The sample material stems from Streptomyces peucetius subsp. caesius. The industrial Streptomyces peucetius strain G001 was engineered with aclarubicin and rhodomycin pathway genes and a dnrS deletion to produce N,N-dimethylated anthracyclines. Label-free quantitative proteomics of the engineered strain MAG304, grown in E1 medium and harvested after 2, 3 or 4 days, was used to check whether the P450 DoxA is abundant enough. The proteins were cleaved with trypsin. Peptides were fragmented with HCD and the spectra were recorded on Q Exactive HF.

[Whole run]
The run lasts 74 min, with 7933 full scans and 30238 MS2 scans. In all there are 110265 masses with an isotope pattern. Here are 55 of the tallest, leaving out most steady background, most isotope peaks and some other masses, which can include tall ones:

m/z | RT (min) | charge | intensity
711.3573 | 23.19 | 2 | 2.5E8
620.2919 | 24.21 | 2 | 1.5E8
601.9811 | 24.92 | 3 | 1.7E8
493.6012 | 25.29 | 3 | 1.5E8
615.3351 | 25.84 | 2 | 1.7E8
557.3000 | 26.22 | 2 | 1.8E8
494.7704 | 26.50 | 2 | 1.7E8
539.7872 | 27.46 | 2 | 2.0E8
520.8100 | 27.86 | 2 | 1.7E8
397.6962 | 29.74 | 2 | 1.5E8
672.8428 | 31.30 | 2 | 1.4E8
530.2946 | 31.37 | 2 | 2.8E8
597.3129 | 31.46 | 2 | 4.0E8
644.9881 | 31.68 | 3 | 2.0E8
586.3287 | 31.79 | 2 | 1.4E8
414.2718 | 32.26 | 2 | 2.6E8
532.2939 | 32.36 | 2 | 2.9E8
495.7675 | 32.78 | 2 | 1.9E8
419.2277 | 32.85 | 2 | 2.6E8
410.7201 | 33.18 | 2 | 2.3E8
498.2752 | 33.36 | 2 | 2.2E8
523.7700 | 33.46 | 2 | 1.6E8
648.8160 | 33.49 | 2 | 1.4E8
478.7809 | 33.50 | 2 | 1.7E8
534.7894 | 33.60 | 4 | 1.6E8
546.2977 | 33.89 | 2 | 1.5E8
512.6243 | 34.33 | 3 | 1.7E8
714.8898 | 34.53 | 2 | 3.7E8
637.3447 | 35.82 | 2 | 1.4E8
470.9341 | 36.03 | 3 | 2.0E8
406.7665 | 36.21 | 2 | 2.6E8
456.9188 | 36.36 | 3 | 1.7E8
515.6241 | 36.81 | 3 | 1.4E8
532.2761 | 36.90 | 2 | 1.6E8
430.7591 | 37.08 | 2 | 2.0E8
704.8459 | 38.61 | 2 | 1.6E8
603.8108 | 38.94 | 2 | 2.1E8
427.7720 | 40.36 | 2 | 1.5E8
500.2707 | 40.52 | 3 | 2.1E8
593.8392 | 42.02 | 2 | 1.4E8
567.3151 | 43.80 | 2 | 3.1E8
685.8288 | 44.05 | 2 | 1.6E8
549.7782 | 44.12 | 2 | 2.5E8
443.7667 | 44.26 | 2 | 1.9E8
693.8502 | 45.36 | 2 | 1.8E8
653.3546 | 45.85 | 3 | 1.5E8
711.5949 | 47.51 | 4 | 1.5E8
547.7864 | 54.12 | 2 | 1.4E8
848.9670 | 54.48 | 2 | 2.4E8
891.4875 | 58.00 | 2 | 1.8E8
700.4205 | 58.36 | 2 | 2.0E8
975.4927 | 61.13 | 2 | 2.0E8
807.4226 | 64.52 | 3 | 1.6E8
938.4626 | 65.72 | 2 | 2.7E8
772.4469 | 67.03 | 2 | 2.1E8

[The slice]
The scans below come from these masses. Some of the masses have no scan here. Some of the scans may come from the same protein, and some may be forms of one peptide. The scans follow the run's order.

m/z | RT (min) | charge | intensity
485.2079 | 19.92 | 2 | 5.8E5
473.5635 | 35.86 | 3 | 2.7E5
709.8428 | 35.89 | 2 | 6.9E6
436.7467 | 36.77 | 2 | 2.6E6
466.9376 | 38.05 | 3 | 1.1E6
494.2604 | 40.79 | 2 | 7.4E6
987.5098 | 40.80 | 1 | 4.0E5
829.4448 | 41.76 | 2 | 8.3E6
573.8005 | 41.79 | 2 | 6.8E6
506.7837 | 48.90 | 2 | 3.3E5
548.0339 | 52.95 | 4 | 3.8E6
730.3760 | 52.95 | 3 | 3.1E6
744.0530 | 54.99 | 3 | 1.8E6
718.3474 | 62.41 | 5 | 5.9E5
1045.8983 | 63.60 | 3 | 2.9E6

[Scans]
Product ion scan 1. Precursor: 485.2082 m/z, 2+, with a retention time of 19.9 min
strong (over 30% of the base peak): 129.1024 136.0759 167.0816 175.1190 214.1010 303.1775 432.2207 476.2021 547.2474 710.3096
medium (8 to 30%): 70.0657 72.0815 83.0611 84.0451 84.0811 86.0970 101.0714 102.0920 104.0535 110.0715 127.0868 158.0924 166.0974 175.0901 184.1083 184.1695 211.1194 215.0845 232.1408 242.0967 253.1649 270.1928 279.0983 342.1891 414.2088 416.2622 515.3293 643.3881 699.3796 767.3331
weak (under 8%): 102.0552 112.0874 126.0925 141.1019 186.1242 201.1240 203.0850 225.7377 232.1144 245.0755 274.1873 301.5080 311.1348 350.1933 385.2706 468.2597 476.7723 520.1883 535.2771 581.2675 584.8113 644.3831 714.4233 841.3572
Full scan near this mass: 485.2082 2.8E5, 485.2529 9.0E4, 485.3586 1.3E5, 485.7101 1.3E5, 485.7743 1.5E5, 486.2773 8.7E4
Interpreted peaks: 175.1190 -> y1; 232.1408 -> y2; 303.1775 -> y3; 432.2207 -> y4; 547.2474 -> y5; 710.3096 -> y6; 841.3572 -> y7; 158.0924 -> y1-NH3; 414.2088 -> y4-H2O; 242.0967 -> b2-H2O; 520.1883 -> b4-H2O; 101.0714 -> a1; 232.1144 -> a2; 476.2021 -> precursor-H2O²⁺; 245.0755 -> int DE; 279.0983 -> int YD; 84.0451 -> imm. E-H2O; 102.0552 -> imm. E; 104.0535 -> imm. M; 112.0874 -> imm. R-NH3; 136.0759 -> imm. Y
Suggested sequence: QMYDEAGR
Match probability: 99%
Other candidates: none
Protein: Tricorn protease homolog (OGH68_11550, A0ABY6I7V6)

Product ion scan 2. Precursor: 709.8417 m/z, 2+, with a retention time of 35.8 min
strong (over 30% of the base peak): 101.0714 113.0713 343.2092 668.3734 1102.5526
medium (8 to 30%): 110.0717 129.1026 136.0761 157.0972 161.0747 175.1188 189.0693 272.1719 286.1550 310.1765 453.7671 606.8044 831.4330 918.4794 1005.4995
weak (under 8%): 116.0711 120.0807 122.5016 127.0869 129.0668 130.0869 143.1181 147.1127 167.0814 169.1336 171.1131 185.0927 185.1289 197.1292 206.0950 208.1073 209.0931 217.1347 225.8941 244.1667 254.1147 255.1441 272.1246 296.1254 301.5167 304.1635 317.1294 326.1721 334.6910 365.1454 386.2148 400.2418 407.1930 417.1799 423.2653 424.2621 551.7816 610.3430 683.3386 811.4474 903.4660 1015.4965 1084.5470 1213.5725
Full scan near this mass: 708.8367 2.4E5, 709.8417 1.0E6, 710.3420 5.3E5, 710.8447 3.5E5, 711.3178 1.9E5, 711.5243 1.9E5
Interpreted peaks: 175.1188 -> y1; 272.1719 -> y2; 343.2092 -> y3; 668.3734 -> y6; 334.6910 -> y6²⁺; 831.4330 -> y7; 1005.4995 -> y9; 1102.5526 -> y10; 551.7816 -> y10²⁺; 189.0693 -> b2; 317.1294 -> b3; 255.1441 -> y2-NH3; 1084.5470 -> y10-H2O; 606.8044 -> y11-H2O²⁺; 161.0747 -> a2; 157.0972 -> int PS-CO; 167.0814 -> int PS-H2O; 185.0927 -> int PS; 254.1147 -> int PSS-H2O; 272.1246 -> int PSS; 326.1721 -> int PLD; 101.0714 -> imm. Q; 136.0761 -> imm. Y
Suggested sequence: GMQPSSYPLDAPR
Match probability: 99%
Other candidates: none
Protein: Tricorn protease homolog (OGH68_11550, A0ABY6I7V6)

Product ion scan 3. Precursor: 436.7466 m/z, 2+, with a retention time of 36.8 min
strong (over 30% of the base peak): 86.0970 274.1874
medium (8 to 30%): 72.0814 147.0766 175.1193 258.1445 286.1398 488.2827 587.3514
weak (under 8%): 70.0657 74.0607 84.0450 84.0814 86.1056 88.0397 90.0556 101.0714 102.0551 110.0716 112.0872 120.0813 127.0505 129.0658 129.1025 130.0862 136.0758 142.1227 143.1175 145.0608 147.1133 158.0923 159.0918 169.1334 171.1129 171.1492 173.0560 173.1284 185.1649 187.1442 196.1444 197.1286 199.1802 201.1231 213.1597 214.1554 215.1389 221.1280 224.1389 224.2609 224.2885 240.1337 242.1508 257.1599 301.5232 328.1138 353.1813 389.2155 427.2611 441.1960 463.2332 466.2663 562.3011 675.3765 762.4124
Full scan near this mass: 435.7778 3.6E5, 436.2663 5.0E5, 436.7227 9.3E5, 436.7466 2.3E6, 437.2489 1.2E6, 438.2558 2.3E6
Interpreted peaks: 175.1193 -> y1; 274.1874 -> y2; 389.2155 -> y3; 488.2827 -> y4; 587.3514 -> y5; 173.0560 -> b2; 286.1398 -> b3; 158.0923 -> y1-NH3; 257.1599 -> y2-NH3; 466.2663 -> b5-H2O; 88.0397 -> a1; 145.0608 -> a2; 258.1445 -> a3; 143.1175 -> int GL-CO; 171.1129 -> int GL; 185.1649 -> int LV-CO; 213.1597 -> int LV; 72.0814 -> imm. V; 86.0970 -> imm. L/I; 112.0872 -> imm. R-NH3
Suggested sequence: DGLVVDVR
Match probability: 99%
Other candidates: none
Protein: Tricorn protease homolog (OGH68_11550, A0ABY6I7V6)

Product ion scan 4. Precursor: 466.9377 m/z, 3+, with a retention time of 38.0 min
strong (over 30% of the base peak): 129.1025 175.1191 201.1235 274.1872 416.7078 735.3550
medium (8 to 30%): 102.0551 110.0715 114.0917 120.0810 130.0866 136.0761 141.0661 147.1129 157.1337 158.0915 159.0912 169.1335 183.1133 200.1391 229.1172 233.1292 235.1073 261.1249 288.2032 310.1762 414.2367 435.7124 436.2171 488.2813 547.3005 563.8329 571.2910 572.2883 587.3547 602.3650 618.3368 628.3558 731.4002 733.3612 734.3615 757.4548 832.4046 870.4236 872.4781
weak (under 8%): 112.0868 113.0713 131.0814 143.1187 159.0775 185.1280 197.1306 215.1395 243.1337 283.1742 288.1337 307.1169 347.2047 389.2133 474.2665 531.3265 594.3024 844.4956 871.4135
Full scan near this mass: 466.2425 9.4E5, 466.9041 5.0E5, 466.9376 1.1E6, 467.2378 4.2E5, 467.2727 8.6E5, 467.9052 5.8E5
Against scan 3, this peptide measures about 526.31 Da heavier. The peaks in common include that scan's y1, y2, y3, y4 and y5.
Interpreted peaks: 175.1191 -> y1; 274.1872 -> y2; 389.2133 -> y3; 488.2813 -> y4; 587.3547 -> y5; 757.4548 -> y7; 872.4781 -> y8; 229.1172 -> b2; 158.0915 -> y1-NH3; 310.1762 -> b3-H2O; 201.1235 -> a2; 414.2367 -> int VAKD; 102.0551 -> imm. E; 112.0868 -> imm. R-NH3
Suggested sequence: VEVAKDGLVVDVR
Match probability: 99%
Other candidates: none
Protein: Tricorn protease homolog (OGH68_11550, A0ABY6I7V6)

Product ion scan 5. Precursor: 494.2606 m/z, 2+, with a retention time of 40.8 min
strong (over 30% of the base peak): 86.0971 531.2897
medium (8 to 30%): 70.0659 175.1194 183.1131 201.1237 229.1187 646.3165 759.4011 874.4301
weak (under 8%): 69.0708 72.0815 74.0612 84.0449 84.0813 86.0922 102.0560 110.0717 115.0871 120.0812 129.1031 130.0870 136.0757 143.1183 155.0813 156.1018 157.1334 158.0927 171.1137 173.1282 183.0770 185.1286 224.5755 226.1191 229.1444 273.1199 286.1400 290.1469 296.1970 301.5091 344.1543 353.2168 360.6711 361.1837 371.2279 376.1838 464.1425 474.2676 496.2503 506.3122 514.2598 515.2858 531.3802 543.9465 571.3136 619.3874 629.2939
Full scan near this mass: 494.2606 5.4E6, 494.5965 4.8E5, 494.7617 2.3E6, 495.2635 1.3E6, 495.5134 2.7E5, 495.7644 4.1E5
Interpreted peaks: 175.1194 -> y1; 290.1469 -> y2; 361.1837 -> y3; 474.2676 -> y4; 531.2897 -> y5; 646.3165 -> y6; 759.4011 -> y7; 874.4301 -> y8; 229.1187 -> b2; 158.0927 -> y1-NH3; 273.1199 -> y2-NH3; 344.1543 -> y3-NH3; 629.2939 -> y6-NH3; 201.1237 -> a2; 143.1183 -> int GL-CO; 157.1334 -> int LA-CO; 171.1137 -> int GL; 185.1286 -> int LA; 286.1400 -> int LDG; 86.0971 -> imm. L/I
Suggested sequence: IDLDGLADR
Match probability: 99%
Other candidates: none
Protein: Tricorn protease homolog (OGH68_11550, A0ABY6I7V6)

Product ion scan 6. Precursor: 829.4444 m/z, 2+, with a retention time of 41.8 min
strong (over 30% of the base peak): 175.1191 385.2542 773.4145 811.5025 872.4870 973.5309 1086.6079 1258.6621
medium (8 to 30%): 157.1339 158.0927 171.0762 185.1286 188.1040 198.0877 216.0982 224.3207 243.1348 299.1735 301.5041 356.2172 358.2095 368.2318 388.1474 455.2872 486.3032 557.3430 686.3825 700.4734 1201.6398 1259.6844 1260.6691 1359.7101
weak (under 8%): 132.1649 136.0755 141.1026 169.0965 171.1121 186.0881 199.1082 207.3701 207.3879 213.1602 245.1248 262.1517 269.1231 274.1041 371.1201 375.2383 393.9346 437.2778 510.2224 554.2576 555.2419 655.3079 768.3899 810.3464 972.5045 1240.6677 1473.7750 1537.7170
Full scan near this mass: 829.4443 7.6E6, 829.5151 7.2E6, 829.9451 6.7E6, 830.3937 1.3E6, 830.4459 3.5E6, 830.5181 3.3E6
Interpreted peaks: 175.1191 -> y1; 385.2542 -> y3; 486.3032 -> y4; 557.3430 -> y5; 686.3825 -> y6; 773.4145 -> y7; 872.4870 -> y8; 973.5309 -> y9; 1086.6079 -> y10; 1201.6398 -> y11; 1258.6621 -> y12; 1359.7101 -> y13; 185.1286 -> b2; 299.1735 -> b3; 972.5045 -> b10; 158.0927 -> y1-NH3; 368.2318 -> y3-NH3; 554.2576 -> b6-H2O; 555.2419 -> b6-NH3; 768.3899 -> b8-H2O; 157.1339 -> a2; 171.1121 -> int TP-CO; 186.0881 -> int AN; 188.1040 -> int NT-CO; 198.0877 -> int NT-H2O; 199.1082 -> int TP; 216.0982 -> int NT; 274.1041 -> int TGD; 388.1474 -> int NTGD
Suggested sequence: LANTGDLTVSEATPLR
Match probability: 99%
Other candidates: none
Protein: Tricorn protease homolog (OGH68_11550, A0ABY6I7V6)

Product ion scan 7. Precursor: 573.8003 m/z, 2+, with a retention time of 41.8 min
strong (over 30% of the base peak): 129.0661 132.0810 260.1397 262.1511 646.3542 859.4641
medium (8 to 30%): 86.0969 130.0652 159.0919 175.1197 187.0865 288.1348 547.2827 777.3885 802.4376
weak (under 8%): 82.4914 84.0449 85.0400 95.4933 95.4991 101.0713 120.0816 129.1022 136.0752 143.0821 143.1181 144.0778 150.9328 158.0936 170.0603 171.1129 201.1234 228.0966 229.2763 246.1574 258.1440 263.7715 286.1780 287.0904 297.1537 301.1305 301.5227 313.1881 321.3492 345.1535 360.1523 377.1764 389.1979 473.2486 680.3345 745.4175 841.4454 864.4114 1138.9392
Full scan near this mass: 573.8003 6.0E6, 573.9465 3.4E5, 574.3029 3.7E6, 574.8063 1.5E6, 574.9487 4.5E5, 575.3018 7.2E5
Interpreted peaks: 175.1197 -> y1; 262.1511 -> y2; 377.1764 -> y3; 547.2827 -> y5; 646.3542 -> y6; 745.4175 -> y7; 802.4376 -> y8; 859.4641 -> y9; 288.1348 -> b2; 345.1535 -> b3; 158.0936 -> y1-NH3; 360.1523 -> y3-NH3; 841.4454 -> y9-H2O; 260.1397 -> a2; 143.1181 -> int GI-CO; 171.1129 -> int GI; 301.1305 -> int WGG; 313.1881 -> int GGVV; 86.0969 -> imm. L/I; 159.0919 -> imm. W
Suggested sequence: TWGGVVGIDSR
Match probability: 99%
Other candidates: none
Protein: Tricorn protease homolog (OGH68_11550, A0ABY6I7V6)

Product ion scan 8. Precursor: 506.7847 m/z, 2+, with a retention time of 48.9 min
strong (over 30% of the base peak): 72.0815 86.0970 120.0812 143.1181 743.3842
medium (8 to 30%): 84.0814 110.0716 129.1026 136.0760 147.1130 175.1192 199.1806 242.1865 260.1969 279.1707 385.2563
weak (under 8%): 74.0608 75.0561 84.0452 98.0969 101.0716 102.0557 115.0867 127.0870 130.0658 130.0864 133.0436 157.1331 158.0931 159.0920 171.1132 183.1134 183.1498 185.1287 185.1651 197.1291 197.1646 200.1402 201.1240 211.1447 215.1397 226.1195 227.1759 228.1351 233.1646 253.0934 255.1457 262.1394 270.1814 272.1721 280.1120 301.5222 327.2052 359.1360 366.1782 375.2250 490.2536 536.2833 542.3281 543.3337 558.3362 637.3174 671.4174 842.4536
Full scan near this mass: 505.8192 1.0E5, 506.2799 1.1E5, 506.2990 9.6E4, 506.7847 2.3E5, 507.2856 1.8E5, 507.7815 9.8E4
Interpreted peaks: 175.1192 -> y1; 272.1721 -> y2; 385.2563 -> y3; 743.3842 -> y6; 842.4536 -> y7; 171.1132 -> b1; 270.1814 -> b2; 327.2052 -> b3; 158.0931 -> y1-NH3; 255.1457 -> y2-NH3; 143.1181 -> a1; 242.1865 -> a2; 183.1498 -> int LP-CO; 211.1447 -> int LP; 359.1360 -> int GWD; 72.0815 -> imm. V; 86.0970 -> imm. L/I; 159.0920 -> imm. W
Suggested sequence: [+57.0215]-IVGWDLPR
Match probability: 90%
Other candidates: none
Protein: Tricorn protease homolog (OGH68_11550, A0ABY6I7V6)

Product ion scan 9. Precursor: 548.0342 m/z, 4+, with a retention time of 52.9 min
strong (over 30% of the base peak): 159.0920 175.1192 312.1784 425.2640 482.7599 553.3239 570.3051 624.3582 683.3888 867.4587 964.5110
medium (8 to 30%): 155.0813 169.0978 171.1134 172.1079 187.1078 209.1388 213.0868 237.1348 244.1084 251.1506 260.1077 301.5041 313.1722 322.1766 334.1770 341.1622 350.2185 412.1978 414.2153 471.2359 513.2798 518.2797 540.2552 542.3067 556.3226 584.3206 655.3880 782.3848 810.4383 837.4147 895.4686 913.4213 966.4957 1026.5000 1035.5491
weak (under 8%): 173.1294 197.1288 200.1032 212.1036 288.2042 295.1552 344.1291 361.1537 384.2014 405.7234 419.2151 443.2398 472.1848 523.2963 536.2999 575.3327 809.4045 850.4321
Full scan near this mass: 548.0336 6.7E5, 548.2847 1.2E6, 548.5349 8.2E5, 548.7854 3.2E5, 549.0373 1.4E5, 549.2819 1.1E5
Interpreted peaks: 175.1192 -> y1; 312.1784 -> y2; 425.2640 -> y3; 553.3239 -> y4; 624.3582 -> y5; 810.4383 -> y6; 405.7234 -> y6²⁺; 867.4587 -> y7; 964.5110 -> y8; 482.7599 -> y8²⁺; 322.1766 -> y8³⁺; 1035.5491 -> y9; 518.2797 -> y9²⁺; 171.1134 -> b2; 334.1770 -> b3; 584.3206 -> b5; 683.3888 -> b6; 895.4686 -> b8; 1026.5000 -> b9; 295.1552 -> y2-NH3; 536.2999 -> y4-NH3; 850.4321 -> y7-NH3; 556.3226 -> a5; 155.0813 -> int PG; 169.0978 -> int AP; 172.1079 -> int QA-CO; 197.1288 -> int VP; 200.1032 -> int QA; 209.1388 -> int HV-CO; 213.0868 -> int PD; 237.1348 -> int HV; 244.1084 -> int GW; 251.1506 -> int LH; 260.1077 -> int MQ; 341.1622 -> int PGW; 344.1291 -> int PDM; 350.2185 -> int LHV; 412.1978 -> int APGW; 414.2153 -> int YLH; 471.2359 -> int GYLH; 472.1848 -> int PDMQ; 513.2798 -> int YLHV; 540.2552 -> int PGWAQ; 159.0920 -> imm. W
Suggested sequence: LGYLHVPDMQAPGWAQIHR
Match probability: 99%
Other candidates: none
Protein: Tricorn protease homolog (OGH68_11550, A0ABY6I7V6)

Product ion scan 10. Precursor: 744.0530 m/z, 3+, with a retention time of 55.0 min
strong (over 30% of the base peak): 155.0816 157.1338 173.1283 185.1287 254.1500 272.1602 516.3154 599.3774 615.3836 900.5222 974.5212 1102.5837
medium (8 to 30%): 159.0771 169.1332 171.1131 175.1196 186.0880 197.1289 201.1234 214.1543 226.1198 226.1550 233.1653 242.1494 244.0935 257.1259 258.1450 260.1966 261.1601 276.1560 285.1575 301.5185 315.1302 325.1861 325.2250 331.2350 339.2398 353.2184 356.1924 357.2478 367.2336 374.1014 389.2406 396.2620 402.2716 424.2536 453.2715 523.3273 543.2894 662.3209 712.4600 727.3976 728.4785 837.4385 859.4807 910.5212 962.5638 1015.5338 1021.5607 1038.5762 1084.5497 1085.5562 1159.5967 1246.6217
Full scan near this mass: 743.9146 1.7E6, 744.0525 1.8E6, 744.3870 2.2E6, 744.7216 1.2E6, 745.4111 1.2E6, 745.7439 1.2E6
Interpreted peaks: 260.1966 -> y2; 331.2350 -> y3; 402.2716 -> y4; 516.3154 -> y5; 615.3836 -> y6; 728.4785 -> y7; 900.5222 -> y9; 1015.5338 -> y10; 1102.5837 -> y11; 1159.5967 -> y12; 1246.6217 -> y13; 155.0816 -> b2; 254.1500 -> b3; 353.2184 -> b4; 424.2536 -> b5; 523.3273 -> b6; 837.4385 -> b9; 1084.5497 -> y11-H2O; 1085.5562 -> y11-NH3; 226.1550 -> a3; 325.2250 -> a4; 396.2620 -> a5; 242.1494 -> int AVA; 257.1259 -> int NAA; 285.1575 -> int VAN; 315.1302 -> int ANE; 356.1924 -> int AVAN; 367.2336 -> int PVVA
Suggested sequence: GPVVAVANEFSGSDGDIVNAAIK
Match probability: 99%
Other candidates: none
Protein: Tricorn protease homolog (OGH68_11550, A0ABY6I7V6)
Likely also present: IASIQDM[+15.9949]LPLLEK (2+), giving 185.1287 -> b2; 272.1602 -> b3; 276.1560 -> y2; 389.2406 -> y3; 599.3774 -> y5; 712.4600 -> y6; 974.5212 -> y8

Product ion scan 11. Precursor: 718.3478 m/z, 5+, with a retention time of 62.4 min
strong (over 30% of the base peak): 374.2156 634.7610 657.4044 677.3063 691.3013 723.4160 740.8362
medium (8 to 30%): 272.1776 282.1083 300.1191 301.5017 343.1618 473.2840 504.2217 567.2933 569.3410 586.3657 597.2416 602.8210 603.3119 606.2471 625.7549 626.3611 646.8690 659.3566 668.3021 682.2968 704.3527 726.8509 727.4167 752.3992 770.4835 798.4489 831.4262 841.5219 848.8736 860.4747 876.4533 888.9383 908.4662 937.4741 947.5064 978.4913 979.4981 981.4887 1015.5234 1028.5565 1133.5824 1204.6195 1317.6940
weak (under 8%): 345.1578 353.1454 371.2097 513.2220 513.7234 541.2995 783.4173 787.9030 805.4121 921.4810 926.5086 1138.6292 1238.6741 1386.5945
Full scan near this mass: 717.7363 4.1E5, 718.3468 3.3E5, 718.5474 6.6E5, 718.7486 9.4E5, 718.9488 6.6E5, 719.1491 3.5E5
Interpreted peaks: 569.3410 -> y5; 626.3611 -> y6; 723.4160 -> y7; 860.4747 -> y8; 947.5064 -> y9; 1133.5824 -> y10; 567.2933 -> y10²⁺; 1204.6195 -> y11; 602.8210 -> y11²⁺; 1317.6940 -> y12; 659.3566 -> y12²⁺; 752.3992 -> y13²⁺; 787.9030 -> y14²⁺; 831.4262 -> y15²⁺; 888.9383 -> y16²⁺; 937.4741 -> y17²⁺; 513.2220 -> b9²⁺; 606.2471 -> b11²⁺; 634.7610 -> b12²⁺; 691.3013 -> b13²⁺; 740.8362 -> b14²⁺; 597.2416 -> b11-H2O²⁺; 625.7549 -> b12-H2O²⁺; 682.2968 -> b13-H2O²⁺; 848.8736 -> b16-H2O²⁺; 282.1083 -> int SPD-H2O; 300.1191 -> int SPD; 345.1578 -> int SAW; 371.2097 -> int AWI; 513.7234 -> b9²⁺ isotope
Suggested sequence: EVDRSEHGDADGLVFSPDSAWIAWSHPGPSPLR
Match probability: 50%
Other candidates: EVDRSEHGDADGLVFSPDSAWLAWSHPGPSPLR - 50%
These differ only by I and L, which have the same mass.
Protein: Tricorn protease homolog (OGH68_11550, A0ABY6I7V6)

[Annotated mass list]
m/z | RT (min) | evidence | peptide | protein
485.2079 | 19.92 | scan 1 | QMYDEAGR | Tricorn protease homolog (A0ABY6I7V6)
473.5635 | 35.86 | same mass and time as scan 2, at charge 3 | GMQPSSYPLDAPR | Tricorn protease homolog (A0ABY6I7V6)
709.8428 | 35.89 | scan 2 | GMQPSSYPLDAPR | Tricorn protease homolog (A0ABY6I7V6)
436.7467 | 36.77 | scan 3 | DGLVVDVR | Tricorn protease homolog (A0ABY6I7V6)
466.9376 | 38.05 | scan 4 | VEVAKDGLVVDVR | Tricorn protease homolog (A0ABY6I7V6)
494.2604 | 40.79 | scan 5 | IDLDGLADR | Tricorn protease homolog (A0ABY6I7V6)
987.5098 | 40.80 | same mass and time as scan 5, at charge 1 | IDLDGLADR | Tricorn protease homolog (A0ABY6I7V6)
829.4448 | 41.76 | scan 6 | LANTGDLTVSEATPLR | Tricorn protease homolog (A0ABY6I7V6)
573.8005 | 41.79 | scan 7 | TWGGVVGIDSR | Tricorn protease homolog (A0ABY6I7V6)
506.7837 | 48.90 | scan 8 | [+57.0215]-IVGWDLPR | Tricorn protease homolog (A0ABY6I7V6)
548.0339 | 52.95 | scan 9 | LGYLHVPDMQAPGWAQIHR | Tricorn protease homolog (A0ABY6I7V6)
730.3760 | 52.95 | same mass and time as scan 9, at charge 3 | LGYLHVPDMQAPGWAQIHR | Tricorn protease homolog (A0ABY6I7V6)
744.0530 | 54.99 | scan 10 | GPVVAVANEFSGSDGDIVNAAIK | Tricorn protease homolog (A0ABY6I7V6)
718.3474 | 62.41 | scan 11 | EVDRSEHGDADGLVFSPDSAWIAWSHPGPSPLR (I or L uncertain) | Tricorn protease homolog (A0ABY6I7V6)
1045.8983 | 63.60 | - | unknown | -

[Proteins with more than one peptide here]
- Scans 1, 2, 3, 4, 5, 6, 7, 8, 9, 10 and 11: 11 peptides of Tricorn protease homolog (OGH68_11550, A0ABY6I7V6). These scans cover residues 412-444, 448-463, 547-555, 681-688, 875-893, 897-909, 928-971 and 983-993 of its 1067 residues.